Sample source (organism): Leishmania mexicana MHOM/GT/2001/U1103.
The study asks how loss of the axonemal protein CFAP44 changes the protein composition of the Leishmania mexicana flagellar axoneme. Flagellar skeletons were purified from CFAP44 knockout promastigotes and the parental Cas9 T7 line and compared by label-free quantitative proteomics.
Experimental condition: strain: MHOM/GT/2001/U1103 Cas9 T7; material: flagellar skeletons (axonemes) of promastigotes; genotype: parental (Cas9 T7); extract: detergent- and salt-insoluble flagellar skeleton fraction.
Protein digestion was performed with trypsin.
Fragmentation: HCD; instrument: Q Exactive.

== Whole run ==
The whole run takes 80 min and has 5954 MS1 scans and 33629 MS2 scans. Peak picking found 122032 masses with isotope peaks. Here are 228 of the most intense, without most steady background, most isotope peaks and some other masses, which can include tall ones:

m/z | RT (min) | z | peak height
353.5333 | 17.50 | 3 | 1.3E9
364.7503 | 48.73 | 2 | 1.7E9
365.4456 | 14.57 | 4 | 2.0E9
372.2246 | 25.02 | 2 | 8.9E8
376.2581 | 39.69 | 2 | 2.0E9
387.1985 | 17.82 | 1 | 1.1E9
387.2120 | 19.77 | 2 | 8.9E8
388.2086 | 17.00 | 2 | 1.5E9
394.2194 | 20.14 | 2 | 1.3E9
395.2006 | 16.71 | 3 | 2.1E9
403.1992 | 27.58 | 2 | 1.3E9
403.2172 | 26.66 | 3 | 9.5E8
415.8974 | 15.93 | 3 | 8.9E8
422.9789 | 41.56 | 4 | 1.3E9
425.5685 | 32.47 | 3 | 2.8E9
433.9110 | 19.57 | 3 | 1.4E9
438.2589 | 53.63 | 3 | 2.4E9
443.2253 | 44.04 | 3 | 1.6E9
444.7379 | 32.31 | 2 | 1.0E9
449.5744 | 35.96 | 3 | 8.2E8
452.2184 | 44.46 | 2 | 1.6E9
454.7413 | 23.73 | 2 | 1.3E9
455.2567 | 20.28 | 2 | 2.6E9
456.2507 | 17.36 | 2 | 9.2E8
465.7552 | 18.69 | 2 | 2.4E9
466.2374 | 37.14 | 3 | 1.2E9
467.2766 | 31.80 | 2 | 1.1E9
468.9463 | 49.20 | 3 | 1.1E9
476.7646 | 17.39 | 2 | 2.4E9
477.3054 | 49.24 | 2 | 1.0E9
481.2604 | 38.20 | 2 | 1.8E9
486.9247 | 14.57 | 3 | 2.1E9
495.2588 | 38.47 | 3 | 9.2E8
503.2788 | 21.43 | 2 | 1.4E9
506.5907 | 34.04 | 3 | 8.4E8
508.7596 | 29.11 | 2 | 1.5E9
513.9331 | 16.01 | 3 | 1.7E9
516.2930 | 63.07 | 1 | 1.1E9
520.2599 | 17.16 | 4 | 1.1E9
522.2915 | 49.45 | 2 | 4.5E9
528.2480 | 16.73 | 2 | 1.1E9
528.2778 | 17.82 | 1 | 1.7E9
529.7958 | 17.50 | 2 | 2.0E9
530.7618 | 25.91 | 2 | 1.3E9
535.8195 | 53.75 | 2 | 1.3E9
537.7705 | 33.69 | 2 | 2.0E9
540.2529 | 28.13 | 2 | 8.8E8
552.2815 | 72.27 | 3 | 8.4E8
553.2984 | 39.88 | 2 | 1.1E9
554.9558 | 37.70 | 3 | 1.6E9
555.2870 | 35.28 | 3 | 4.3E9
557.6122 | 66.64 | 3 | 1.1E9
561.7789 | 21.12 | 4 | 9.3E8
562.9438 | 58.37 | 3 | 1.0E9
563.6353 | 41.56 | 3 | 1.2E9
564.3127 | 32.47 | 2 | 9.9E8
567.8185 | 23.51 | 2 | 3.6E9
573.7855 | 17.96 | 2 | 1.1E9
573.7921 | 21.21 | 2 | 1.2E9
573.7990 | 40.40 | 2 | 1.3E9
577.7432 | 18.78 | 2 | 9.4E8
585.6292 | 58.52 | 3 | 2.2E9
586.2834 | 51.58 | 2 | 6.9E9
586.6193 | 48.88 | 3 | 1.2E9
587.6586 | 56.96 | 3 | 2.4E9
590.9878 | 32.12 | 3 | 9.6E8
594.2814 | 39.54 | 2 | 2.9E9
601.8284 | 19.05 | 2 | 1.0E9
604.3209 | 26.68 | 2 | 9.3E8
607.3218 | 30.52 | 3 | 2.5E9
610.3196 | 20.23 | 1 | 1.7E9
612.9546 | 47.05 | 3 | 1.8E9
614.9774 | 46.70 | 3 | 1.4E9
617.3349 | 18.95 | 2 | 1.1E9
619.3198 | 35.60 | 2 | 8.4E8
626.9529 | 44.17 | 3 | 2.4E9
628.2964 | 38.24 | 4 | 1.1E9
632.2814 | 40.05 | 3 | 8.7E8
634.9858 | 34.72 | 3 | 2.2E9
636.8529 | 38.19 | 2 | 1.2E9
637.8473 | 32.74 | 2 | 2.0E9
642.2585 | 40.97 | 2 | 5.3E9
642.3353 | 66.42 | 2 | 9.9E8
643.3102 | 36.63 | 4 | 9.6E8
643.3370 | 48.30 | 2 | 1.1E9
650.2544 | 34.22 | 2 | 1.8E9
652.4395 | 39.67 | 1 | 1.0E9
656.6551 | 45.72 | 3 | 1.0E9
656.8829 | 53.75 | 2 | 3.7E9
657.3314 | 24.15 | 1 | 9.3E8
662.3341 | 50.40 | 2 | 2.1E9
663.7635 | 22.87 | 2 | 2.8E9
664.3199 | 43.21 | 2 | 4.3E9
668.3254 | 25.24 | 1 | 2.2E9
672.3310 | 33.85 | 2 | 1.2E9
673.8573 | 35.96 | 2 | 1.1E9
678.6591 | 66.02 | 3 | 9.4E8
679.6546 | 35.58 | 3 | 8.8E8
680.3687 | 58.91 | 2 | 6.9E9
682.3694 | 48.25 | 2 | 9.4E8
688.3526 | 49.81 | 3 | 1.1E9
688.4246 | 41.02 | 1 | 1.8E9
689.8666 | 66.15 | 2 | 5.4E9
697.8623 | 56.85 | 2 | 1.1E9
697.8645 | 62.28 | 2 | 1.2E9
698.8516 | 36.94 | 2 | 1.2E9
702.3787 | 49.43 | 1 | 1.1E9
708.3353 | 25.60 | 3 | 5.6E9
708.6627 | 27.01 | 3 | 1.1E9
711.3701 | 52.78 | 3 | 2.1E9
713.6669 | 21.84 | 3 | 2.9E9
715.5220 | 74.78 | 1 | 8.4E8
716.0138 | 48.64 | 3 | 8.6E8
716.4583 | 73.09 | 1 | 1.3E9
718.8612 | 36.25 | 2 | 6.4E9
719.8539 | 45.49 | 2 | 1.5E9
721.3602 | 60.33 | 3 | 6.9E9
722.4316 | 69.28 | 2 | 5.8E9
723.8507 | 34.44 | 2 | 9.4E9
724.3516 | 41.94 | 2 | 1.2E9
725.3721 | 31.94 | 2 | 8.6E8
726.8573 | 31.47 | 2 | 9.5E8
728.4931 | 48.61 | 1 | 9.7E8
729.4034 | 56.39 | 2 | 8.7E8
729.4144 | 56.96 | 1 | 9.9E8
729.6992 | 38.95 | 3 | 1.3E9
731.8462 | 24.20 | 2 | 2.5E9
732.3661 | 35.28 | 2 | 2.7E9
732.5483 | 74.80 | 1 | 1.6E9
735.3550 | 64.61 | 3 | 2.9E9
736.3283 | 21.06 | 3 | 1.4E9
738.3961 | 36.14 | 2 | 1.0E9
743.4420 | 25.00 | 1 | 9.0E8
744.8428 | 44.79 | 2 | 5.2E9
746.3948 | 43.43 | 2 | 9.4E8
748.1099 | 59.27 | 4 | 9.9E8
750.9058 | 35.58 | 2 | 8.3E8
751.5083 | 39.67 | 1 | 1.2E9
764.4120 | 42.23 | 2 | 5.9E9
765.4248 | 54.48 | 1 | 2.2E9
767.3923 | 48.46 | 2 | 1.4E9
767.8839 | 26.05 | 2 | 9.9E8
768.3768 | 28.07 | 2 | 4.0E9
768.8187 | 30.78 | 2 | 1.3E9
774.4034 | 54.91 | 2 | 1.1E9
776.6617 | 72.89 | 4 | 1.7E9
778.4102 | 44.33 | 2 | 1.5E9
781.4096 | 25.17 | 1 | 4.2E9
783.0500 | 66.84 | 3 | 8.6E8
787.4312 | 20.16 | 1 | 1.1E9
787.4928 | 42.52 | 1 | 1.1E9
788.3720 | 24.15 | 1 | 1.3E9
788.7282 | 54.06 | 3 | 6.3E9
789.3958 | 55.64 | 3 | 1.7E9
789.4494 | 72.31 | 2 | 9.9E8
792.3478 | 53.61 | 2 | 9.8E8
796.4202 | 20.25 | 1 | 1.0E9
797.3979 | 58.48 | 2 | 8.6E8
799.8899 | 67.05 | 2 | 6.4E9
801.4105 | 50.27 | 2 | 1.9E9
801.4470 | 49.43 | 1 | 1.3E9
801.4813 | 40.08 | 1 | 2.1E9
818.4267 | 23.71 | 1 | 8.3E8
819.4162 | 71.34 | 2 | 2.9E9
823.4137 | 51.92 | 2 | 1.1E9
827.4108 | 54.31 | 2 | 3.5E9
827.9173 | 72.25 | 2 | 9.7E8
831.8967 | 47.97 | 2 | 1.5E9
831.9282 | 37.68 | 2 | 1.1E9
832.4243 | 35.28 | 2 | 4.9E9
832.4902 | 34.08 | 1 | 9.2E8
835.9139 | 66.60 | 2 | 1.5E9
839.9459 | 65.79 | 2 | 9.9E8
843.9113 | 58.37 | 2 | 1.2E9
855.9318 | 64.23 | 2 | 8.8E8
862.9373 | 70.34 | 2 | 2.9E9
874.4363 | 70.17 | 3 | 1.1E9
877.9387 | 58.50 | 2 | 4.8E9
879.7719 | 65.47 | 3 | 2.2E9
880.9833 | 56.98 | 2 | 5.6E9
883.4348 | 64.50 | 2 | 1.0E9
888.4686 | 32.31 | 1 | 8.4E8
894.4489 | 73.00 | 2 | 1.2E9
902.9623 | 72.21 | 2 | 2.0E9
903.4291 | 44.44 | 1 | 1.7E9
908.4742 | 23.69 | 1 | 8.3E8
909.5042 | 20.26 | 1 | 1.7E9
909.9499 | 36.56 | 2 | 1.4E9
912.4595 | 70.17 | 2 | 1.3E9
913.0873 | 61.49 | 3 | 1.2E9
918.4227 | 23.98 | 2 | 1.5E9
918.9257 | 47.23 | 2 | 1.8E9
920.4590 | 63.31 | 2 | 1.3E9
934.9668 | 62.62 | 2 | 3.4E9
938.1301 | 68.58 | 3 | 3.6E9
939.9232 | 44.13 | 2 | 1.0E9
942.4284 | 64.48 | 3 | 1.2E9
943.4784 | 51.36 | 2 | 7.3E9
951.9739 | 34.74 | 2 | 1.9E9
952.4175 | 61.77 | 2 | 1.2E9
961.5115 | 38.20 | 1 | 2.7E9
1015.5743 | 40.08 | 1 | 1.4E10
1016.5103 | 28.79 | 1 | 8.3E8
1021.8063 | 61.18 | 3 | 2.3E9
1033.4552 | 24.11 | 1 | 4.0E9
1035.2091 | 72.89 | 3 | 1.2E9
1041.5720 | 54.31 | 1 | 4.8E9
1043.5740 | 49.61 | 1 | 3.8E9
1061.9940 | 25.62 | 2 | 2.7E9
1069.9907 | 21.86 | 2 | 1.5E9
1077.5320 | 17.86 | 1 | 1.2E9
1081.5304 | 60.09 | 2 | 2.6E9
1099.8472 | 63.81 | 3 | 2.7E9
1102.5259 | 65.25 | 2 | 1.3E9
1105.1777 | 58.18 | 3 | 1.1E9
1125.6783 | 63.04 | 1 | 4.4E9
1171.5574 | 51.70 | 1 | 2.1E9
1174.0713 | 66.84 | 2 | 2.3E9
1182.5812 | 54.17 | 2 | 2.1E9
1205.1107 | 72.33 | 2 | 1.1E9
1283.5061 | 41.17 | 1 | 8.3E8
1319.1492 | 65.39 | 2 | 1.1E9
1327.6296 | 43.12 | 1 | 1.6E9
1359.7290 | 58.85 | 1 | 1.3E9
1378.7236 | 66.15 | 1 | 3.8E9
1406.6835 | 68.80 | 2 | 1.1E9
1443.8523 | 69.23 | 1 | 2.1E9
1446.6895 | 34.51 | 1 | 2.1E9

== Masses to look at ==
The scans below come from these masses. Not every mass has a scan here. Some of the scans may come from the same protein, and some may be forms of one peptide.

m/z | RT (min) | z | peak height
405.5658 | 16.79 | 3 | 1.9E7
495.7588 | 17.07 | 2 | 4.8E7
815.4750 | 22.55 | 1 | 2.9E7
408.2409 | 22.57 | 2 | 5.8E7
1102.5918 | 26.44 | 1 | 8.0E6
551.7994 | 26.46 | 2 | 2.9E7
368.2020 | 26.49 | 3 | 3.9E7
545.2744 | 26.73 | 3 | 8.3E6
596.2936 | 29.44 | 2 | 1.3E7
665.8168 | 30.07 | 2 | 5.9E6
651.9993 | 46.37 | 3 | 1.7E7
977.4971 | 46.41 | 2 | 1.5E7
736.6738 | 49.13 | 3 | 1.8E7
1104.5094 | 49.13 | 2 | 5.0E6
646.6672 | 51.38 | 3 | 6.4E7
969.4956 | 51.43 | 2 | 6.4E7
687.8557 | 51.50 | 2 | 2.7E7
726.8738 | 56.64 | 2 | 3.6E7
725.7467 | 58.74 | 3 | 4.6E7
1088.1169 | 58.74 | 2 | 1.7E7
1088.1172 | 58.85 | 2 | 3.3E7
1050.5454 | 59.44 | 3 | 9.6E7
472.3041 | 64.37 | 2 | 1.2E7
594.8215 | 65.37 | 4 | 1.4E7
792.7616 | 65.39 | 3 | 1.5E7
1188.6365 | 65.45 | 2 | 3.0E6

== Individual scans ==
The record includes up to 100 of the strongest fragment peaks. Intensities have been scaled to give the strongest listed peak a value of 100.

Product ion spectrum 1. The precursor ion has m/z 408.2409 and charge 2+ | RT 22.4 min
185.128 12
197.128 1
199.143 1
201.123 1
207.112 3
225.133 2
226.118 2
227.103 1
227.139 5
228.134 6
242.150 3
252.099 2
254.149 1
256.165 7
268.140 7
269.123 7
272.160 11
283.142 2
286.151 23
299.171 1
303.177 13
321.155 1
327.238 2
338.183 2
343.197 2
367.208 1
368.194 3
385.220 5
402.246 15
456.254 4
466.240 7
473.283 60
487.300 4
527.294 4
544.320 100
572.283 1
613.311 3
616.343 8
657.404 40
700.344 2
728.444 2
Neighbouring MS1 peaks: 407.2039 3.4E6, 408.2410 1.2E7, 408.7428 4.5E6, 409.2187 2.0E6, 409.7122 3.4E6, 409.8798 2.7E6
Proposed peptide: SALAAVQR [0.99]
Explained peaks: 185.128 (internal-AL); 228.134 (internal-VQ); 242.150 (internal-AAV); 254.149 (b3-H2O+); 256.165 (internal-ALA); 272.160 (b3+); 286.151 (y2-NH3+); 299.171 (internal-AVQ); 303.177 (y2+); 343.197 (b4+); 385.220 (y3-NH3+); 402.246 (y3+); 456.254 (y4-NH3+); 473.283 (y4+); 527.294 (y5-NH3+); 544.320 (y5+); 657.404 (y6+); 728.444 (y7+)

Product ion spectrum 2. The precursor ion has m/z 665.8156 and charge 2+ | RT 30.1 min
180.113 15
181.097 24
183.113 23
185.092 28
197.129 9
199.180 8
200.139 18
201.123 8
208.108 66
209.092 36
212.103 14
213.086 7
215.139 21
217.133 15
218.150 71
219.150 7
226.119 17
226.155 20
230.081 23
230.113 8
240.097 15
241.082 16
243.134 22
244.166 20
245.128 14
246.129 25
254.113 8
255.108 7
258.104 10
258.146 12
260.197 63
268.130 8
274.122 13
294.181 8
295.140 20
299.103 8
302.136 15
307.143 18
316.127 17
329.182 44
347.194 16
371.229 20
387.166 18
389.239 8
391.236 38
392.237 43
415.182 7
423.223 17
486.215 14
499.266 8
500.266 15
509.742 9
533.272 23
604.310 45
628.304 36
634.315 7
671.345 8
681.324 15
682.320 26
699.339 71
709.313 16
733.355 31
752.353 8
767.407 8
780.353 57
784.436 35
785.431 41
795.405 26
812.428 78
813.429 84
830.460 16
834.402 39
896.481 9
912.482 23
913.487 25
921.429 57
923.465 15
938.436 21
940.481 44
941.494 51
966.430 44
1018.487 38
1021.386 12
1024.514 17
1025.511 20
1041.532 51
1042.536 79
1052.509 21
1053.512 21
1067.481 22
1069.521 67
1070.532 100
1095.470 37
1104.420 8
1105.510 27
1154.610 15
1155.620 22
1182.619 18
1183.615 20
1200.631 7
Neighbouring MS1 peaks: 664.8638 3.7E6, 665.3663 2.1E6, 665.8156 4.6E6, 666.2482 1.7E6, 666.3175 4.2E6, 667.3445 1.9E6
Proposed peptide: QPSPSTEAWEAK [0.99]
Explained peaks: 200.139 (y2-H2O+); 201.123 (y2-NH3+); 208.108 (b2-H2O+); 209.092 (b2-NH3+); 218.150 (y2+); 226.119 (b2+); 295.140 (b3-H2O+); 302.136 (internal-TEA); 329.182 (y3-H2O+); 347.194 (y3+); 387.166 (internal-EAW); 415.182 (internal-PSTE); 509.742 (y9++); 533.272 (y4+); 604.310 (y5+); 709.313 (b7-H2O+); 733.355 (y6+); 780.353 (b8-H2O+); 834.402 (y7+); 921.429 (y8+); 966.430 (b9-H2O+); 1018.487 (y9+); 1095.470 (b10-H2O+); 1105.510 (y10+)
Apparently also in the isolation window: QVRDEALQELK/2 at m/z 664.86, with 260.197 (y2+); 389.239 (y3+); 499.266 (b4+); 628.304 (b5+); 699.339 (b6+); 812.428 (b7+); 830.460 (y7+); 940.481 (b8+); 1182.619 (b10+)

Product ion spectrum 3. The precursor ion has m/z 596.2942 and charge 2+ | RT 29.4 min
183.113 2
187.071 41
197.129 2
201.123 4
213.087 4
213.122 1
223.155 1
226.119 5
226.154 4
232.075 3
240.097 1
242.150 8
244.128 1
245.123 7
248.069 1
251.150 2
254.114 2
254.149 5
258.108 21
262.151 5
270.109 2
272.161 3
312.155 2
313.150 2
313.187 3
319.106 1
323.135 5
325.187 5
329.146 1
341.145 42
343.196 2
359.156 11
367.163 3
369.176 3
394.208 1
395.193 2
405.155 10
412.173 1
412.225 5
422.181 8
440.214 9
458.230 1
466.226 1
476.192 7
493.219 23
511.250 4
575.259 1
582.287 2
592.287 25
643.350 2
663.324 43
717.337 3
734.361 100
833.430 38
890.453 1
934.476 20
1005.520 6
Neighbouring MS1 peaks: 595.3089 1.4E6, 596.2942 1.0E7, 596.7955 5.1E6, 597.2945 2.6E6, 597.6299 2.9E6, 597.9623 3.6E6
Proposed peptide: DAATVAAVAC(cam)SR [0.99]
Explained peaks: 183.113 (internal-TV-H2O); 187.071 (b2+); 201.123 (internal-TV); 226.119 (internal-AAT-H2O); 232.075 (internal-AC(cam)); 240.097 (b3-H2O+); 242.150 (internal-VAA); 244.128 (internal-AAT); 245.123 (y2-NH3+); 248.069 (internal-C(cam)S); 254.149 (internal-ATV-H2O); 258.108 (b3+); 262.151 (y2+); 272.161 (internal-ATV); 313.187 (internal-AAVA); 319.106 (internal-AC(cam)S); 341.145 (b4-H2O+); 343.196 (internal-AATV); 359.156 (b4+); 405.155 (y3-NH3+); 422.181 (y3+); 440.214 (b5-H2O+); 458.230 (b5+); 476.192 (y4-NH3+); 493.219 (y4+); 511.250 (b6-H2O+); 575.259 (y5-NH3+); 582.287 (b7-H2O+); 592.287 (y5+); 663.324 (y6+); 717.337 (y7-NH3+); 734.361 (y7+); 833.430 (y8+); 934.476 (y9+); 1005.520 (y10+)

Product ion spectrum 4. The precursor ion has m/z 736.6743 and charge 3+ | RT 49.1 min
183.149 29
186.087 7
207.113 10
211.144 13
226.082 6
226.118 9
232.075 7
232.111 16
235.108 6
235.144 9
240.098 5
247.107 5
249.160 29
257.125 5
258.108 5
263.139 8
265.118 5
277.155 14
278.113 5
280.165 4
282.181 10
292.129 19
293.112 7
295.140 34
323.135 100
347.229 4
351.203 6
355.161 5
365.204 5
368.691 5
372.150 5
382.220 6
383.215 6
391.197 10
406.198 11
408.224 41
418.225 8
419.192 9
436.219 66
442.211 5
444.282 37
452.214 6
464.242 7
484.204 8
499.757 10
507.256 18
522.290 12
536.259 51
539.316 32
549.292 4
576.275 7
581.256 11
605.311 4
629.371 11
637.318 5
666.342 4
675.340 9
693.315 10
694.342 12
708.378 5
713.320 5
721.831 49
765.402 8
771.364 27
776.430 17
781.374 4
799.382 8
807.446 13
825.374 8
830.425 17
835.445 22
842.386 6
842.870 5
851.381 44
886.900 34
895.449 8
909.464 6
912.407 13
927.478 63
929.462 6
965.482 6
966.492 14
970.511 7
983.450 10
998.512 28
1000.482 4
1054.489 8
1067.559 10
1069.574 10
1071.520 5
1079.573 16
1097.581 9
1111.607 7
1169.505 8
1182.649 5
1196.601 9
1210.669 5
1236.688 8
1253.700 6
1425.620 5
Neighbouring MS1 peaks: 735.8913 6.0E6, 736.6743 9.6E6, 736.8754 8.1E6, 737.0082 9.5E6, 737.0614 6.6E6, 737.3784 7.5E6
Proposed peptide: (pyro)-QNPLAC(cam)VGGAADAASGMDAHRR [0.90]
Explained peaks: 183.149 (internal-PL-CO); 186.087 (internal-GGA); 211.144 (internal-PL); 226.082 (b2+); 232.075 (internal-AC(cam)); 257.125 (internal-GGAA); 258.108 (internal-AAD); 282.181 (internal-PLA); 295.140 (a3+); 323.135 (b3+); 365.204 (internal-AHR); 408.224 (a4+); 419.192 (b4-NH3+); 436.219 (b4+); 442.211 (internal-PLAC(cam)); 507.256 (b5+); 522.290 (y4-NH3+); 536.259 (y10++); 539.316 (y4+); 637.318 (y5-NH3+); 693.315 (y14++); 713.320 (y15-NH3++); 721.831 (y15++); 771.364 (y16++); 825.374 (y7-NH3+); 842.870 (y17-NH3++); 851.381 (y17++); 886.900 (y18++); 912.407 (y8-NH3+); 983.450 (y9-NH3+); 1000.482 (y9+); 1054.489 (y10-NH3+); 1071.520 (y10+); 1169.505 (y11-NH3+); 1425.620 (y15-NH3+)

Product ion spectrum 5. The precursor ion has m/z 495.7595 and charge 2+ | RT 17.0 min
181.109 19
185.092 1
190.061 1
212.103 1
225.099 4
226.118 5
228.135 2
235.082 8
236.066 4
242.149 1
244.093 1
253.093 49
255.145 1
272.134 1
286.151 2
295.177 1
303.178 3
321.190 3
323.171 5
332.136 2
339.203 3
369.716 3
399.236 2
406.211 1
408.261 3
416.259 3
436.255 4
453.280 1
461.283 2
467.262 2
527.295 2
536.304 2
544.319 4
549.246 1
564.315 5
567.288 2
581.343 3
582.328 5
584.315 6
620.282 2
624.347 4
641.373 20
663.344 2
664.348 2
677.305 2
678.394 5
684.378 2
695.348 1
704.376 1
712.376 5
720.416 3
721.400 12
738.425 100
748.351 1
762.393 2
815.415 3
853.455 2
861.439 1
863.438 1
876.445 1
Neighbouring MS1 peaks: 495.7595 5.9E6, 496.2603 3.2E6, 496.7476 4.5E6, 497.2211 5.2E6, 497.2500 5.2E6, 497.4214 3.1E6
Proposed peptide: HDPPQLQR [0.99]
Explained peaks: 225.099 (a2+); 226.118 (internal-PQ); 235.082 (b2-H2O+); 242.149 (internal-QL); 253.093 (b2+); 286.151 (y2-NH3+); 303.178 (y2+); 321.190 (y5++); 323.171 (internal-PPQ); 332.136 (b3-H2O+); 339.203 (internal-PQL); 369.716 (y6++); 399.236 (y3-NH3+); 416.259 (y3+); 436.255 (internal-PPQL); 467.262 (internal-PQLQ); 527.295 (y4-NH3+); 544.319 (y4+); 564.315 (internal-PPQLQ); 624.347 (y5-NH3+); 641.373 (y5+); 721.400 (y6-NH3+); 738.425 (y6+); 853.455 (y7+)

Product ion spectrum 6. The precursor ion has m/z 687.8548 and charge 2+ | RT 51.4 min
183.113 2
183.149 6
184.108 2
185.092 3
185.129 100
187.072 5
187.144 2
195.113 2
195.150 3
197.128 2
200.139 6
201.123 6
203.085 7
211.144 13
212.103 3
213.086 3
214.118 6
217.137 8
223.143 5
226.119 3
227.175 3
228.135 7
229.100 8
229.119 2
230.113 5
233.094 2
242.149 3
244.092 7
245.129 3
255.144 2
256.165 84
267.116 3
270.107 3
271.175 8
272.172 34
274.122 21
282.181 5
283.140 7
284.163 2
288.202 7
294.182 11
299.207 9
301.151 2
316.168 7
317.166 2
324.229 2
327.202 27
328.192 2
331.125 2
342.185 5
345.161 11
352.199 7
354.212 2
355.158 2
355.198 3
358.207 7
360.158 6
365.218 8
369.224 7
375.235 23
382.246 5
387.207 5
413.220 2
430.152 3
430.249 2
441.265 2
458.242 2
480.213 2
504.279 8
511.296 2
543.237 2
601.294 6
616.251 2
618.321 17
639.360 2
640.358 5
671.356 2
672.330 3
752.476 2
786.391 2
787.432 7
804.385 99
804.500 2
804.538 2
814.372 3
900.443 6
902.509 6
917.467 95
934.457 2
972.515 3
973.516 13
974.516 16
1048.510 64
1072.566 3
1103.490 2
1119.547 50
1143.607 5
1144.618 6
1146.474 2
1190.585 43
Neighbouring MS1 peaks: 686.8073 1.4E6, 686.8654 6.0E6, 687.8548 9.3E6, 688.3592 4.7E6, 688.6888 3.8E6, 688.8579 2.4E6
Proposed peptide: ALAAMLDANESLR [0.99]
Explained peaks: 183.113 (internal-SL-H2O); 185.129 (b2+); 187.072 (internal-DA); 201.123 (internal-SL); 203.085 (internal-AM); 229.119 (internal-LD); 244.092 (internal-NE); 256.165 (b3+); 271.175 (y2-NH3+); 274.122 (internal-AAM); 288.202 (y2+); 299.207 (a4+); 316.168 (internal-AML); 327.202 (b4+); 331.125 (internal-NES); 358.207 (y3-NH3+); 360.158 (internal-MLD); 375.235 (y3+); 387.207 (internal-LAAM); 430.249 (a5+); 458.242 (b5+); 504.279 (y4+); 601.294 (y5-NH3+); 618.321 (y5+); 672.330 (y6-NH3+); 804.385 (y7+); 900.443 (y8-NH3+); 917.467 (y8+); 1048.510 (y9+); 1119.547 (y10+); 1190.585 (y11+)
Apparently also in the isolation window: QTAVWFQAAPPR/2 at m/z 686.36, with 230.113 (b2+); 272.172 (y2+); 301.151 (b3+); 369.224 (y3+); 511.296 (y5+); 639.360 (y6+)

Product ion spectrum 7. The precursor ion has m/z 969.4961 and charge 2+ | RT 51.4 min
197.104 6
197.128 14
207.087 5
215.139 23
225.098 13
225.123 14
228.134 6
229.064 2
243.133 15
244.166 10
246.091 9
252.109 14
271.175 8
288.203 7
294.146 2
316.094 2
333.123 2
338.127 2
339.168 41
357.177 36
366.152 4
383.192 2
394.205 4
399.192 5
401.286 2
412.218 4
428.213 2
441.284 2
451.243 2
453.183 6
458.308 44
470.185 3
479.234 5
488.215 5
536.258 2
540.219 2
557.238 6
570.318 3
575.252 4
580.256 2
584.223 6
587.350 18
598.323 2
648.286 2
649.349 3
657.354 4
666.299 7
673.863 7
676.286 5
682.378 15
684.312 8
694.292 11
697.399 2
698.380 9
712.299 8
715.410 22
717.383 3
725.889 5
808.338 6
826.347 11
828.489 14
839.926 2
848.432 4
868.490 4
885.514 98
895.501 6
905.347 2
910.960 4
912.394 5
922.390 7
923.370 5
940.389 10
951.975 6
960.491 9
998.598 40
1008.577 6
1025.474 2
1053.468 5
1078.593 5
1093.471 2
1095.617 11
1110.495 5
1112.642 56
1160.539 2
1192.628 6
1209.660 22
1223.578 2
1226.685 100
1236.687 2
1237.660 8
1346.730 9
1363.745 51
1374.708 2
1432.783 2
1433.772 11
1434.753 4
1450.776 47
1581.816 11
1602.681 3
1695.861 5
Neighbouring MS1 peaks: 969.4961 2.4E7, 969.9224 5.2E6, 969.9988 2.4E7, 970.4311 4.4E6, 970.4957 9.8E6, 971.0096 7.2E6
Proposed peptide: ELNMSHNNLGLQEGLLR [0.99]
Explained peaks: 197.104 (internal-SH-CO); 207.087 (internal-SH-H2O); 215.139 (a2+); 225.098 (internal-SH); 225.123 (b2-H2O+); 228.134 (internal-LN); 243.133 (b2+); 246.091 (internal-NM); 252.109 (internal-HN); 271.175 (y2-NH3+); 288.203 (y2+); 333.123 (internal-NMS); 339.168 (b3-H2O+); 357.177 (b3+); 366.152 (internal-HNN); 401.286 (y3+); 428.213 (internal-GLQE); 441.284 (y4-NH3+); 453.183 (internal-SHNN); 458.308 (y4+); 479.234 (internal-HNNL); 488.215 (b4+); 557.238 (b5-H2O+); 570.318 (y5-NH3+); 575.252 (b5+); 587.350 (y5+); 673.863 (y12-NH3++); 682.378 (y12++); 684.312 (a6+); 694.292 (b6-H2O+); 697.399 (y6-H2O+); 698.380 (y6-NH3+); 712.299 (b6+); 715.410 (y6+); 717.383 (y13-NH3++); 725.889 (y13++); 808.338 (b7-H2O+); 826.347 (b7+); 828.489 (y7+); 839.926 (y15-NH3++); 848.432 (y15++); 868.490 (y8-NH3+); 885.514 (y8+); 912.394 (a8+); 922.390 (b8-H2O+); 923.370 (b8-NH3+); 940.389 (b8+); 960.491 (prec-H2O++); 998.598 (y9+); 1053.468 (b9+); 1093.471 (b10-NH3+); 1095.617 (y10-NH3+); 1110.495 (b10+); 1112.642 (y10+); 1209.660 (y11-NH3+); 1223.578 (b11+); 1226.685 (y11+); 1346.730 (y12-NH3+); 1363.745 (y12+); 1450.776 (y13+); 1581.816 (y14+); 1695.861 (y15+)

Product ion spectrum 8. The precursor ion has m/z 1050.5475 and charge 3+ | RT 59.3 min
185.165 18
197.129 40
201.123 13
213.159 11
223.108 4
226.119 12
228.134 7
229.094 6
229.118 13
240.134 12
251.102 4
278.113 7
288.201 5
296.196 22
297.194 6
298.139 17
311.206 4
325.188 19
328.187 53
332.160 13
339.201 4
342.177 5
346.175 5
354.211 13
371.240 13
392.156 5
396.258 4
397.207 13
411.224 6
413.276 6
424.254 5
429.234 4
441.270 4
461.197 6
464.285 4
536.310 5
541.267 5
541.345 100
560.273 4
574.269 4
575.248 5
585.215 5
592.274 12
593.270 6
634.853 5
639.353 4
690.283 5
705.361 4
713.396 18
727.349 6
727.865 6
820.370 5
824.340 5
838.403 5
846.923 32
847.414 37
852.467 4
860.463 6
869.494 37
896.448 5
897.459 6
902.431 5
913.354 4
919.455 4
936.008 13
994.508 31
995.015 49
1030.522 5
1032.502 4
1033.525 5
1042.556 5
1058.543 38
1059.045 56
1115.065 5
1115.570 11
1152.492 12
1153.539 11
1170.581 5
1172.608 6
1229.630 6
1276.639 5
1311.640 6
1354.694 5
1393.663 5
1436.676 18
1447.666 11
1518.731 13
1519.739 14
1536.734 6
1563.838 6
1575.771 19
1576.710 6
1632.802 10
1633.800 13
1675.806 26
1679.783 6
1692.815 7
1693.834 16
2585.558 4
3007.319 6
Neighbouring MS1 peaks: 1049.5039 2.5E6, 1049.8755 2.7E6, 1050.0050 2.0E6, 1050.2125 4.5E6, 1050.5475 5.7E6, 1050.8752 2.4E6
Proposed peptide: VLDLSYNNIGAPVVPAAPGEEGDRGDVAPVR selected as M+2 [0.75] / VLDLSYNN(deam)IGAPVVPAAPGEEGDRGDVAPVR selected as M+1 [0.10] / anything else [0.15]
The extra dalton could be deamidation or an isotope peak.
Explained peaks (top candidate): 185.165 (a2+); 213.159 (b2+); 226.119 (internal-GAP); 240.134 (internal-PAA); 296.196 (internal-PVV); 325.188 (internal-GAPV); 328.187 (b3+); 339.201 (internal-IGAP); 342.177 (internal-NNI); 354.211 (y3-NH3+); 371.240 (y3+); 392.156 (internal-YNN); 413.276 (a4+); 429.234 (internal-LDLS); 441.270 (b4+); 464.285 (internal-PVVPA); 541.345 (y5+); 585.215 (internal-PGEEGD); 639.353 (y6-NH3+); 713.396 (y7+); 727.349 (y14++); 838.403 (y17-NH3++); 846.923 (y17++); 852.467 (y8-NH3+); 869.494 (y8+); 896.448 (y18++); 902.431 (b8-NH3+); 919.455 (b8+); 994.508 (y20++); 995.015 (y20++ M+1); 1058.543 (y22++); 1059.045 (y22++ M+1); 1115.065 (y23++); 1115.570 (y23++ M+1); 1153.539 (y11-NH3+); 1170.581 (y11+); 1436.676 (y14-NH3+); 1675.806 (y17-NH3+); 1692.815 (y17+)

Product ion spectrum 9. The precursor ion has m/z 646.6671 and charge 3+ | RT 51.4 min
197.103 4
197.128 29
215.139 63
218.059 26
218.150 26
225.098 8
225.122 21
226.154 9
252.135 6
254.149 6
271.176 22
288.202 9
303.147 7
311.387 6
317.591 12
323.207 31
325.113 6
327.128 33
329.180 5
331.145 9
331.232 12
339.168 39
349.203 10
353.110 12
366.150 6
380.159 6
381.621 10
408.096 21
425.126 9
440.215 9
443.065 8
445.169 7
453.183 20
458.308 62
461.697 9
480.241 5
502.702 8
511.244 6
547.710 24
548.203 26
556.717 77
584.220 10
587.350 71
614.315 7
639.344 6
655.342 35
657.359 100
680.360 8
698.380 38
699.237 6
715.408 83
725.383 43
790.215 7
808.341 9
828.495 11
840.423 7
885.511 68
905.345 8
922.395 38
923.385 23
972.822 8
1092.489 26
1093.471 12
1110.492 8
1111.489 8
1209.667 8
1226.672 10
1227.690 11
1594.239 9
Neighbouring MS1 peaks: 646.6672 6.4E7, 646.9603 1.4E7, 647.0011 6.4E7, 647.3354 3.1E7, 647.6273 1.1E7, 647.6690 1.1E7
The same neutral mass as scan 7, at another charge and at about the same time. Recurring here: scan 7's b10+, y2+, y4+, y5+, y6+, y7+, y8+ and y11+.
Proposed peptide: ELNMSHNNLGLQEGLLR [0.90]
Explained peaks: 197.103 (internal-SH-CO); 215.139 (a2+); 225.098 (internal-SH); 225.122 (b2-H2O+); 271.176 (y2-NH3+); 288.202 (y2+); 329.180 (a3+); 339.168 (b3-H2O+); 349.203 (y6-H2O++); 366.150 (internal-HNN); 453.183 (internal-SHNN); 458.308 (y4+); 461.697 (b8-H2O++); 587.350 (y5+); 698.380 (y6-NH3+); 715.408 (y6+); 808.341 (b7-H2O+); 828.495 (y7+); 885.511 (y8+); 922.395 (b8-H2O+); 1092.489 (b10-H2O+); 1093.471 (b10-NH3+); 1110.492 (b10+); 1111.489 (b10+ M+1); 1209.667 (y11-NH3+); 1226.672 (y11+)

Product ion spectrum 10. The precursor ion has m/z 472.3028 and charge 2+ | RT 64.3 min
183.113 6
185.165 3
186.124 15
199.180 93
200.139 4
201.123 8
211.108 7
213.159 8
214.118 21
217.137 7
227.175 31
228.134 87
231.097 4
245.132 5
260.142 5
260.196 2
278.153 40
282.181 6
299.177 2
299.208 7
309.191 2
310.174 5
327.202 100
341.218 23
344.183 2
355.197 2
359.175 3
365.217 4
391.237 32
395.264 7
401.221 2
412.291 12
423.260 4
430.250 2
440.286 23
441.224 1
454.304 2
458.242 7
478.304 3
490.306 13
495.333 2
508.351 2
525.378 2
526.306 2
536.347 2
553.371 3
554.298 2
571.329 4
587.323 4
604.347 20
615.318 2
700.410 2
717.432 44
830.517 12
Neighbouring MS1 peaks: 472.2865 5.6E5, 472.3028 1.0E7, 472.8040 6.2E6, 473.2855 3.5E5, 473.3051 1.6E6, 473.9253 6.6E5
Proposed peptide: LLLNVLMK [0.99]
Explained peaks: 185.165 (internal-VL-CO); 186.124 (internal-NV-CO); 199.180 (a2+); 200.139 (internal-LN-CO); 213.159 (internal-VL); 214.118 (internal-NV); 217.137 (internal-LM-CO); 227.175 (b2+); 228.134 (internal-LN); 245.132 (internal-LM); 260.142 (y2-H2O+); 278.153 (y2+); 327.202 (internal-LNV); 341.218 (internal-LLN); 391.237 (y3+); 440.286 (internal-LLNV); 454.304 (b4+); 458.242 (internal-NVLM); 490.306 (y4+); 525.378 (a5+); 536.347 (b5-NH3+); 553.371 (b5+); 587.323 (y5-NH3+); 604.347 (y5+); 700.410 (y6-NH3+); 717.432 (y6+); 830.517 (y7+)

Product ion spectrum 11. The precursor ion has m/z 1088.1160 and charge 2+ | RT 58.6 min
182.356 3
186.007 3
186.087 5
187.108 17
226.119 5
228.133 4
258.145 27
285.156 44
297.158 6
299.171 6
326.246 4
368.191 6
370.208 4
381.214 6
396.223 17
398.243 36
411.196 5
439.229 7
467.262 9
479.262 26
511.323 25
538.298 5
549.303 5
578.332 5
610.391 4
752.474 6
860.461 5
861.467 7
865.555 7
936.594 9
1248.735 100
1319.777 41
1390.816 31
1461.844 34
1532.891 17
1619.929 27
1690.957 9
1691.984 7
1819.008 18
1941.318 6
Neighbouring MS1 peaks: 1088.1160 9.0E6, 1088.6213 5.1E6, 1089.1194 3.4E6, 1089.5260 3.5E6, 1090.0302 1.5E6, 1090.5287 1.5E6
Proposed peptide: SVAVGAASAAAAPQSALHTLILR [0.99]
Explained peaks: 187.108 (b2+); 226.119 (internal-PQ); 228.133 (internal-AVG); 258.145 (b3+); 285.156 (internal-AAAA); 297.158 (internal-APQ); 299.171 (internal-AVGA); 368.191 (internal-AAPQ); 396.223 (b5-H2O+); 467.262 (b6-H2O+); 538.298 (b7-H2O+); 752.474 (y6+); 865.555 (y7+); 936.594 (y8+); 1248.735 (y11+); 1319.777 (y12+); 1390.816 (y13+); 1461.844 (y14+); 1532.891 (y15+); 1619.929 (y16+); 1690.957 (y17+); 1819.008 (y19+)

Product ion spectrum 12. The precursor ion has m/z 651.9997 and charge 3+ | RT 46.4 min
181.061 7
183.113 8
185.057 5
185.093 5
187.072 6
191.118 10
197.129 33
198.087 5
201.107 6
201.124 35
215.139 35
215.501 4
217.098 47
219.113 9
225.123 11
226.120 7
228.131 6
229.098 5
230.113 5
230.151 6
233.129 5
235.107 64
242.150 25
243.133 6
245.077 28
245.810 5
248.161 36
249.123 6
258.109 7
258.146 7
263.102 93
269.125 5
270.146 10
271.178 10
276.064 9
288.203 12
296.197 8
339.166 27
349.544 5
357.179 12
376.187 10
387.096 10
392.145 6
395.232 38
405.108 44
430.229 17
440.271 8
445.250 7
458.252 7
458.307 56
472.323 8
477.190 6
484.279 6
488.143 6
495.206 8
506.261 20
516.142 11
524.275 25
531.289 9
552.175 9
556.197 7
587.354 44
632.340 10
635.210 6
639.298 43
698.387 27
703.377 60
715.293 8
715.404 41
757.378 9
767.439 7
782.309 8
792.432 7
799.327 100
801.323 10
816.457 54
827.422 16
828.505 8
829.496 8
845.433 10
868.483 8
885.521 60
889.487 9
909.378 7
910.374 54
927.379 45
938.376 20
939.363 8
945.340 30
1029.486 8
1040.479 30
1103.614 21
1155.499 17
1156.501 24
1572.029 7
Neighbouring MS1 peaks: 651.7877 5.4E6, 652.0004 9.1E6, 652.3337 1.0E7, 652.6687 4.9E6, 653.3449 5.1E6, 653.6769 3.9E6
Compared with scan 9, the neutral mass is about 16.00 Da heavier. The peaks in common include scan 9's y2+, y4+, y5+, y6+, y7+ and y8+.
Proposed peptide: ELNM(ox)SHNNLGLQEGLLR [0.99]
Explained peaks: 215.139 (a2+); 225.123 (b2-H2O+); 243.133 (b2+); 271.178 (y2-NH3+); 288.203 (y2+); 339.166 (b3-H2O+); 357.179 (b3+); 458.307 (y4+); 587.354 (y5+); 698.387 (y6-NH3+); 715.404 (y6+); 828.505 (y7+); 868.483 (y8-NH3+); 885.521 (y8+); 938.376 (b8-H2O+); 939.363 (b8-NH3+)
Apparently also in the isolation window: FDLQC(cam)DEFTK/2 at m/z 651.79, with 248.161 (y2+); 263.102 (b2+); 376.187 (b3+); 395.232 (y3+); 524.275 (y4+); 639.298 (y5+); 799.327 (y6+); 1040.479 (y8+); 1155.499 (y9+)

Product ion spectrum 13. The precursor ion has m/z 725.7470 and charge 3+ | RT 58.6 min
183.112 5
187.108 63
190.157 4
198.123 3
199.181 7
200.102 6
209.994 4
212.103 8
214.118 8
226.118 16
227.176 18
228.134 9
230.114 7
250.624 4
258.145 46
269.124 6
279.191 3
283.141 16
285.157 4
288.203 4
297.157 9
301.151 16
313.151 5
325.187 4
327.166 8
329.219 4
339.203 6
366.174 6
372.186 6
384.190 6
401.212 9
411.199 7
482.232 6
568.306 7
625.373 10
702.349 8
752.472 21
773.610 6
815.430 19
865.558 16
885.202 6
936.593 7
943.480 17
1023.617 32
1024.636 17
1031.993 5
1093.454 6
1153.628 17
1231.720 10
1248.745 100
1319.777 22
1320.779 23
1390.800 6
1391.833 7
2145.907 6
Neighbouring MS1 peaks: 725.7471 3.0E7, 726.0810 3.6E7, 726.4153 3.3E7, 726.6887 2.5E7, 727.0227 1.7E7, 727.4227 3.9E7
Same neutral mass as scan 11, at another charge and at about the same time. Recurring here: scan 11's b2+, b3+, y6+, y7+, y8+, y11+, y12+ and y13+.
Proposed peptide: SVAVGAASAAAAPQSALHTLILR [0.90]
Explained peaks: 187.108 (b2+); 198.123 (internal-PQ-CO); 199.181 (internal-LI-CO); 200.102 (internal-GAA); 212.103 (internal-AAS-H2O); 214.118 (internal-AAA); 226.118 (internal-PQ); 227.176 (internal-LI); 228.134 (internal-AVG); 230.114 (internal-AAS); 258.145 (b3+); 285.157 (internal-AAAA); 288.203 (y2+); 297.157 (internal-APQ); 301.151 (internal-AASA); 313.151 (internal-PQS); 339.203 (b4-H2O+); 384.190 (internal-APQS); 752.472 (y6+); 865.558 (y7+); 936.593 (y8+); 1023.617 (y9+); 1231.720 (y11-NH3+); 1248.745 (y11+); 1319.777 (y12+); 1320.779 (y12+ M+1); 1390.800 (y13+)

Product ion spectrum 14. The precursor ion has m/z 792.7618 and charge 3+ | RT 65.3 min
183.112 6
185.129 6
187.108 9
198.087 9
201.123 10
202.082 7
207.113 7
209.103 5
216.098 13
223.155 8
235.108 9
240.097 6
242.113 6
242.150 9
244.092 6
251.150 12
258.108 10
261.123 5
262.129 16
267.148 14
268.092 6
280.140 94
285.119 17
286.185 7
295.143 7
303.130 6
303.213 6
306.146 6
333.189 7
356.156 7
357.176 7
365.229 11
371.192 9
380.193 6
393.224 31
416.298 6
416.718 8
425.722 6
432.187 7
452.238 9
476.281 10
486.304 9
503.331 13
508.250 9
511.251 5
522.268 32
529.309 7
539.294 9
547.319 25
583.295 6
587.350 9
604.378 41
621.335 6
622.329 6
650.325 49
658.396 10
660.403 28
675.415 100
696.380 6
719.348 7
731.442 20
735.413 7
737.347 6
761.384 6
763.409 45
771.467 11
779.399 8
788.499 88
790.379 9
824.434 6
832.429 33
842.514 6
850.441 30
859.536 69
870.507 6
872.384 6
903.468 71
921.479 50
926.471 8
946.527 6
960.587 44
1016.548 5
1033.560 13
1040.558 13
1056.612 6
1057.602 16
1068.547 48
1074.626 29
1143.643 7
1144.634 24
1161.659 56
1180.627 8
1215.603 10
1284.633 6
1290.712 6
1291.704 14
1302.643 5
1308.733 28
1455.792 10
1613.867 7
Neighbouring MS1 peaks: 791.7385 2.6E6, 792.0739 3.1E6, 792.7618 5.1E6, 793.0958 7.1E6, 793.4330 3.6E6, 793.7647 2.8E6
Proposed peptide: AAHIEQLSAFFSNTALATSLRK [0.99]
Explained peaks: 183.112 (internal-LS-H2O); 185.129 (internal-AL); 198.087 (internal-NT-H2O); 201.123 (internal-LS); 202.082 (internal-SN); 207.113 (internal-FS-CO); 209.103 (internal-AH); 216.098 (internal-NT); 223.155 (internal-HI-CO); 235.108 (internal-FS); 240.097 (internal-EQ-H2O); 242.150 (internal-QL); 251.150 (internal-HI); 258.108 (internal-EQ); 262.129 (b3-H2O+); 267.148 (internal-FF-CO); 280.140 (b3+); 285.119 (internal-SNT-H2O); 286.185 (y2-NH3+); 295.143 (internal-FF); 303.130 (internal-SNT); 303.213 (y2+); 306.146 (internal-SAF); 365.229 (a4+); 371.192 (internal-IEQ); 380.193 (internal-HIE); 393.224 (b4+); 416.298 (y3+); 416.718 (b8-H2O++); 425.722 (b8++); 452.238 (b9-H2O++); 486.304 (y4-NH3+); 503.331 (y4+); 508.250 (internal-HIEQ); 522.268 (b5+); 587.350 (y5-NH3+); 604.378 (y5+); 622.329 (a6+); 650.325 (b6+); 675.415 (y6+); 735.413 (a7+); 763.409 (b7+); 771.467 (y7-NH3+); 788.499 (y7+); 832.429 (b8-H2O+); 842.514 (y8-NH3+); 850.441 (b8+); 859.536 (y8+); 903.468 (b9-H2O+); 921.479 (b9+); 960.587 (y9+); 1040.558 (y19-NH3++); 1056.612 (y10-H2O+); 1057.602 (y10-NH3+); 1068.547 (b10+); 1074.626 (y10+); 1143.643 (y11-H2O+); 1144.634 (y11-NH3+); 1161.659 (y11+); 1284.633 (b12-H2O+); 1290.712 (y12-H2O+); 1291.704 (y12-NH3+); 1302.643 (b12+); 1308.733 (y12+); 1455.792 (y13+); 1613.867 (y15+)

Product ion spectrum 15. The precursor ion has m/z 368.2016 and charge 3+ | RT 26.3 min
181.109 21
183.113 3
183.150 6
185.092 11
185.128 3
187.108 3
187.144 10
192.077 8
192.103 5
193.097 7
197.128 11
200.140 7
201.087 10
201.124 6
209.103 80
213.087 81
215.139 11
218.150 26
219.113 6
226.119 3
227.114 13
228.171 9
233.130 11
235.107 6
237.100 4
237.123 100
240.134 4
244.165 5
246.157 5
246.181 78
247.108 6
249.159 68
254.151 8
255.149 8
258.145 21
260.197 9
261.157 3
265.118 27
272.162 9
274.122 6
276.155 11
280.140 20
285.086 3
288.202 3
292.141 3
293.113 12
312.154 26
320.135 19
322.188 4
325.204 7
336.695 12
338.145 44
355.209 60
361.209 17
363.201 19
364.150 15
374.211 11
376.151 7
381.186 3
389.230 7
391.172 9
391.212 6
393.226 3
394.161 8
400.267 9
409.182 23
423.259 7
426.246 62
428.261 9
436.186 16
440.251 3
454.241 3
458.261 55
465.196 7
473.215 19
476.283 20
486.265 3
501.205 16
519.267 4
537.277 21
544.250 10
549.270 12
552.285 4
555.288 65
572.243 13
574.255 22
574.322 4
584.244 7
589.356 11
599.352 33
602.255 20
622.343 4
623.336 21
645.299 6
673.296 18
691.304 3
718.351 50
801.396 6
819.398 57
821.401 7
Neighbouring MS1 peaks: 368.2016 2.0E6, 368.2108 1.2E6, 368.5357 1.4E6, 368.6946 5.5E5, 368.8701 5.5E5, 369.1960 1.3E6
Proposed peptide: LGITYEAHAK [0.98]
Explained peaks: 200.140 (y2-H2O+); 201.124 (y2-NH3+); 218.150 (y2+); 254.151 (internal-GIT-H2O); 272.162 (internal-GIT); 280.140 (internal-AHA); 320.135 (internal-EAH-H2O); 338.145 (internal-EAH); 355.209 (y3+); 364.150 (internal-YEA); 376.151 (internal-TYE-H2O); 394.161 (internal-TYE); 409.182 (internal-EAHA); 426.246 (y4+); 465.196 (internal-TYEA); 501.205 (internal-YEAH); 537.277 (y5-H2O+); 555.288 (y5+); 718.351 (y6+); 801.396 (y7-H2O+); 819.398 (y7+)

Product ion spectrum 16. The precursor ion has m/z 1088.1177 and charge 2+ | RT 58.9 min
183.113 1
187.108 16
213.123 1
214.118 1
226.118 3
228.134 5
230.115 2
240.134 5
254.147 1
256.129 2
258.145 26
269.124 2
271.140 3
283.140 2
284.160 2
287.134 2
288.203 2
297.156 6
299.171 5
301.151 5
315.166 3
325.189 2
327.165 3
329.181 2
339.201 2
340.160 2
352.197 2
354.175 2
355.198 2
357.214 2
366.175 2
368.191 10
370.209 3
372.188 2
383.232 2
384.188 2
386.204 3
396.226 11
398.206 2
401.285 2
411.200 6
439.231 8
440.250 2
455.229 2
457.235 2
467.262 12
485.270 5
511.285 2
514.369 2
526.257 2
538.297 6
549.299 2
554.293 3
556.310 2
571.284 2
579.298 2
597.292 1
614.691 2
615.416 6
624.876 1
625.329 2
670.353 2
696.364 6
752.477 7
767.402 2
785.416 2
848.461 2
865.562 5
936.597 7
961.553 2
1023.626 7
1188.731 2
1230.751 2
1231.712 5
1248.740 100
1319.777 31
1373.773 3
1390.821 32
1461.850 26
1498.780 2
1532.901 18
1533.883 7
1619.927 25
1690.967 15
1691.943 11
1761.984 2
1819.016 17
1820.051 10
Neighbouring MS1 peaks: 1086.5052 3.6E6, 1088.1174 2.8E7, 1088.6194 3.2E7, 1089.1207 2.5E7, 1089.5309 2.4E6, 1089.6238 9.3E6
Same neutral mass as scan 13, at another charge and at about the same time. Shared peaks include scan 13's y2+, y6+, y7+, y8+, y9+, y11+, y12+ and y13+.
Proposed peptide: SVAVGAASAAAAPQSALHTLILR [0.99]
Explained peaks: 187.108 (b2+); 214.118 (internal-AAA); 226.118 (internal-PQ); 228.134 (internal-AVG); 230.115 (internal-AAS); 240.134 (b3-H2O+); 258.145 (b3+); 269.124 (internal-QSA-H2O); 287.134 (internal-QSA); 288.203 (y2+); 297.156 (internal-APQ); 299.171 (internal-AVGA); 301.151 (internal-AASA); 339.201 (b4-H2O+); 352.197 (internal-LHT); 357.214 (b4+); 368.191 (internal-AAPQ); 384.188 (internal-APQS); 396.226 (b5-H2O+); 401.285 (y3+); 467.262 (b6-H2O+); 485.270 (b6+); 514.369 (y4+); 538.297 (b7-H2O+); 556.310 (b7+); 615.416 (y5+); 624.876 (y11++); 625.329 (b8-H2O+); 696.364 (b9-H2O+); 752.477 (y6+); 767.402 (b10-H2O+); 785.416 (b10+); 865.562 (y7+); 936.597 (y8+); 1023.626 (y9+); 1231.712 (y11-NH3+); 1248.740 (y11+); 1319.777 (y12+); 1373.773 (y13-NH3+); 1390.821 (y13+); 1461.850 (y14+); 1532.901 (y15+); 1619.927 (y16+); 1690.967 (y17+); 1761.984 (y18+); 1819.016 (y19+)

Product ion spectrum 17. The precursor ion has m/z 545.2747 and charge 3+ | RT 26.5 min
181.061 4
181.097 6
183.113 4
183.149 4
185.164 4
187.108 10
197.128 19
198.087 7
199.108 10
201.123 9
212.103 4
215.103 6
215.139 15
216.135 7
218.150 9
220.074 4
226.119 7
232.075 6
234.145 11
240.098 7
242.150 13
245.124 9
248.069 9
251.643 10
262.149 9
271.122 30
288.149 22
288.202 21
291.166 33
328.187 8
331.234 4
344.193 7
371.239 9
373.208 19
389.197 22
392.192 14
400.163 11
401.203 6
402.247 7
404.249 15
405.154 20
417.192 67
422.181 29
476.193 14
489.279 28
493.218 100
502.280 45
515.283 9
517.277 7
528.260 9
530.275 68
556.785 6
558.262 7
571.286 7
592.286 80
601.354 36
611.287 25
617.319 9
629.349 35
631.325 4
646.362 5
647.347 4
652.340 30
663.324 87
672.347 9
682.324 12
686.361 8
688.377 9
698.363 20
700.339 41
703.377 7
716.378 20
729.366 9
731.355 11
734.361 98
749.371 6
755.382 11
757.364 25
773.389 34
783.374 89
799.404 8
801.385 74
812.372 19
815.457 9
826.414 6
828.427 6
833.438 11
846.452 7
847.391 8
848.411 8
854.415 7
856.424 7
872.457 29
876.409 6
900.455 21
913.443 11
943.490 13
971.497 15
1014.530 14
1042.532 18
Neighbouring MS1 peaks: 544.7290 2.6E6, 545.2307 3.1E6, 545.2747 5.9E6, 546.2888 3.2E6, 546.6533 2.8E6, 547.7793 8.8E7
Compared with scan 3, this peptide measures about 442.23 Da heavier. Recurring here: that scan's y2+, y3+, y4+, y5+, y6+, y7+ and y8+. Shifted by that mass: that scan's b3+ to 700.339 (b8+ here), b4+ to 801.385 (b9+ here), b5+ to 900.455 (b10+ here).
Proposed peptide: TAGGRDAATVAAVAC(cam)SR [0.99]
Explained peaks: 183.113 (internal-TV-H2O); 201.123 (internal-TV); 212.103 (b3-H2O+); 220.074 (internal-C(cam)S-CO); 232.075 (internal-AC(cam)); 242.150 (internal-VAA); 245.124 (y2-NH3+); 248.069 (internal-C(cam)S); 262.149 (y2+); 271.122 (b6-NH3++); 392.192 (b9-H2O++); 405.154 (y3-NH3+); 422.181 (y3+); 476.193 (y4-NH3+); 493.218 (y4+); 558.262 (b6+); 592.286 (y5+); 611.287 (b7-H2O+); 663.324 (y6+); 672.347 (a8+); 682.324 (b8-H2O+); 700.339 (b8+); 731.355 (y15++); 734.361 (y7+); 773.389 (a9+); 783.374 (b9-H2O+); 801.385 (b9+); 833.438 (y8+); 872.457 (a10+); 900.455 (b10+); 943.490 (a11+); 971.497 (b11+); 1014.530 (a12+); 1042.532 (b12+)

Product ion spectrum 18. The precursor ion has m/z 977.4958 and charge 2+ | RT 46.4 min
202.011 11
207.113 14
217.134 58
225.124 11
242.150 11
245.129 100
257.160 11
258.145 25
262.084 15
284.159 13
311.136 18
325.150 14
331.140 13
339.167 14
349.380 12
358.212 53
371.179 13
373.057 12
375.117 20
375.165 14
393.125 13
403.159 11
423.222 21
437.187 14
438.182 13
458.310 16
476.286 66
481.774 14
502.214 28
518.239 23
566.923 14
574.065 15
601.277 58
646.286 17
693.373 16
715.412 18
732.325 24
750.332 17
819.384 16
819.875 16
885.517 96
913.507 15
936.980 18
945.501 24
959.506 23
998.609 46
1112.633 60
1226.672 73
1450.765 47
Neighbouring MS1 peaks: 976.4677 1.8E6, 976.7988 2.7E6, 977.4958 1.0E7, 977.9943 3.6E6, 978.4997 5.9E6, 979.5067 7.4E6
Same neutral mass as scan 12, in a different charge state and at about the same time. The peaks in common include scan 12's y4+, y6+ and y8+.
Proposed peptide: ELNM(ox)SHNNLGLQEGLLR [0.90]
Explained peaks: 225.124 (b2-H2O+); 339.167 (b3-H2O+); 458.310 (y4+); 715.412 (y6+); 885.517 (y8+); 945.501 (prec-CH4SO++); 998.609 (y9+); 1112.633 (y10+); 1226.672 (y11+); 1450.765 (y13+)

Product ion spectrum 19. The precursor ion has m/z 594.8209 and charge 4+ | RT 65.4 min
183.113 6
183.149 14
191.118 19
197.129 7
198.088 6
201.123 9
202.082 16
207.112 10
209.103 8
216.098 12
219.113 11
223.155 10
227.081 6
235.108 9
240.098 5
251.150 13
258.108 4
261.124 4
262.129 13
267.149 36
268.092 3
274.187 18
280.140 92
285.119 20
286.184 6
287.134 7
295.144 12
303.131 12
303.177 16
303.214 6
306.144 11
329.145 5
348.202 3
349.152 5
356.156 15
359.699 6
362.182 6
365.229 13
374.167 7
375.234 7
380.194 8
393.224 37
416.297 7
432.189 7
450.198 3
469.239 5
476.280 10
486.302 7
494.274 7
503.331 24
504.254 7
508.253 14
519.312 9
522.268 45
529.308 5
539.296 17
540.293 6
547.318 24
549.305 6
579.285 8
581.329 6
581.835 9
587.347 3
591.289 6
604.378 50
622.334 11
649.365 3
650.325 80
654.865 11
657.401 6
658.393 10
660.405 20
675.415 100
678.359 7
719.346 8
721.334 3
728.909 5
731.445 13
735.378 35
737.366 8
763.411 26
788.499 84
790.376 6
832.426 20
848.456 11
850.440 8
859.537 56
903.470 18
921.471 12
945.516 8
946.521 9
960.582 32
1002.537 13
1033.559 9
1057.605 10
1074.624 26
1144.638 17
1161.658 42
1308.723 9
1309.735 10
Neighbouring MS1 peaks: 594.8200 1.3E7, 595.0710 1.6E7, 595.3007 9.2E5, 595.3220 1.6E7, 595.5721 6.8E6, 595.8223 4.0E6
The same neutral mass as scan 14, at another charge and at about the same time. Shared peaks include that scan's y5+, y6+, y7+, y8+, y9+, y10+, y11+ and y12+.
Proposed peptide: AAHIEQLSAFFSNTALATSLRK [0.99]
Explained peaks: 183.113 (internal-LS-H2O); 191.118 (internal-AF-CO); 198.088 (internal-NT-H2O); 201.123 (internal-LS); 202.082 (internal-SN); 207.112 (internal-FS-CO); 209.103 (internal-AH); 216.098 (internal-NT); 219.113 (internal-AF); 223.155 (internal-HI-CO); 235.108 (internal-FS); 240.098 (internal-EQ-H2O); 251.150 (internal-HI); 258.108 (internal-EQ); 262.129 (b3-H2O+); 267.149 (internal-FF-CO); 280.140 (b3+); 285.119 (internal-SNT-H2O); 286.184 (y2-NH3+); 287.134 (internal-NTA); 295.144 (internal-FF); 303.131 (internal-SNT); 303.214 (y2+); 306.144 (internal-SAF); 349.152 (internal-FSN); 362.182 (internal-HIE-H2O); 365.229 (a4+); 374.167 (internal-SNTA); 380.194 (internal-HIE); 393.224 (b4+); 416.297 (y3+); 450.198 (internal-FSNT); 486.302 (y4-NH3+); 494.274 (a5+); 503.331 (y4+); 504.254 (b5-H2O+); 508.253 (internal-HIEQ); 522.268 (b5+); 529.308 (y10-NH3++); 581.329 (y11++); 581.835 (y11++ M+1); 587.347 (y5-NH3+); 604.378 (y5+); 622.334 (a6+); 650.325 (b6+); 654.865 (y12++); 657.401 (y6-H2O+); 658.393 (y6-NH3+); 675.415 (y6+); 763.411 (b7+); 788.499 (y7+); 832.426 (b8-H2O+); 850.440 (b8+); 859.537 (y8+); 903.470 (b9-H2O+); 921.471 (b9+); 960.582 (y9+); 1057.605 (y10-NH3+); 1074.624 (y10+); 1144.638 (y11-NH3+); 1161.658 (y11+); 1308.723 (y12+); 1309.735 (y12+ M+1)

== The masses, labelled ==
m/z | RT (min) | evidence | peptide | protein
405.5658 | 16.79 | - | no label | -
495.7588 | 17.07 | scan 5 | HDPPQLQR | Uncharacterized protein (E9ANN3)
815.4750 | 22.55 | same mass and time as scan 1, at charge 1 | SALAAVQR | Uncharacterized protein (E9ANN3)
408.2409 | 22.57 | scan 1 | SALAAVQR | Uncharacterized protein (E9ANN3)
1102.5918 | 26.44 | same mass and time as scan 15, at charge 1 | LGITYEAHAK | Uncharacterized protein (E9ANN3)
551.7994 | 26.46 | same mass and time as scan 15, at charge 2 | LGITYEAHAK | Uncharacterized protein (E9ANN3)
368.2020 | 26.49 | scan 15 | LGITYEAHAK | Uncharacterized protein (E9ANN3)
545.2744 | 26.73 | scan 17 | TAGGRDAATVAAVAC(cam)SR | Uncharacterized protein (E9ANN3)
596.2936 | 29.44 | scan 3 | DAATVAAVAC(cam)SR | Uncharacterized protein (E9ANN3)
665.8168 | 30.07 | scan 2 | QPSPSTEAWEAK | Uncharacterized protein (E9ANN3)
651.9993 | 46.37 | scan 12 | ELNM(ox)SHNNLGLQEGLLR | Uncharacterized protein (E9ANN3)
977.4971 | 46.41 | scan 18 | ELNM(ox)SHNNLGLQEGLLR | Uncharacterized protein (E9ANN3)
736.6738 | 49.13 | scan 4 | (pyro)-QNPLAC(cam)VGGAADAASGMDAHRR | Uncharacterized protein (E9ANN3)
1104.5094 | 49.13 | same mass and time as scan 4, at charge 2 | (pyro)-QNPLAC(cam)VGGAADAASGMDAHRR | Uncharacterized protein (E9ANN3)
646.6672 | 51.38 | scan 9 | ELNMSHNNLGLQEGLLR | Uncharacterized protein (E9ANN3)
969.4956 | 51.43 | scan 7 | ELNMSHNNLGLQEGLLR | Uncharacterized protein (E9ANN3)
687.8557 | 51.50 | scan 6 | ALAAMLDANESLR | Uncharacterized protein (E9ANN3)
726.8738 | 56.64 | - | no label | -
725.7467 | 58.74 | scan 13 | SVAVGAASAAAAPQSALHTLILR | Uncharacterized protein (E9ANN3)
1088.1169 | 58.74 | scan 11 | SVAVGAASAAAAPQSALHTLILR | Uncharacterized protein (E9ANN3)
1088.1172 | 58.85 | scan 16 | SVAVGAASAAAAPQSALHTLILR | Uncharacterized protein (E9ANN3)
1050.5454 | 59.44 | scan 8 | VLDLSYNNIGAPVVPAAPGEEGDRGDVAPVR selected as M+2 (uncertain) | Uncharacterized protein (E9ANN3)
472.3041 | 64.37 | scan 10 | LLLNVLMK | Uncharacterized protein (E9ANN3)
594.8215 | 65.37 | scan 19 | AAHIEQLSAFFSNTALATSLRK | Uncharacterized protein (E9ANN3)
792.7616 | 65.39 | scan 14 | AAHIEQLSAFFSNTALATSLRK | Uncharacterized protein (E9ANN3)
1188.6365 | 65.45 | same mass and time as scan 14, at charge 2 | AAHIEQLSAFFSNTALATSLRK | Uncharacterized protein (E9ANN3)

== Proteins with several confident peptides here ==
- Scans 1, 2, 3, 4, 5, 6, 7, 8, 9, 10, 11, 12, 13, 14, 15, 16, 17, 18 and 19: 13 peptides of Uncharacterized protein (LMXM_11_0890, E9ANN3). These scans cover residues 206-217, 268-277, 304-320, 323-353, 360-372, 584-628, 637-644, 719-726, 811-827, 863-884 and 994-1001 of its 1007 residues.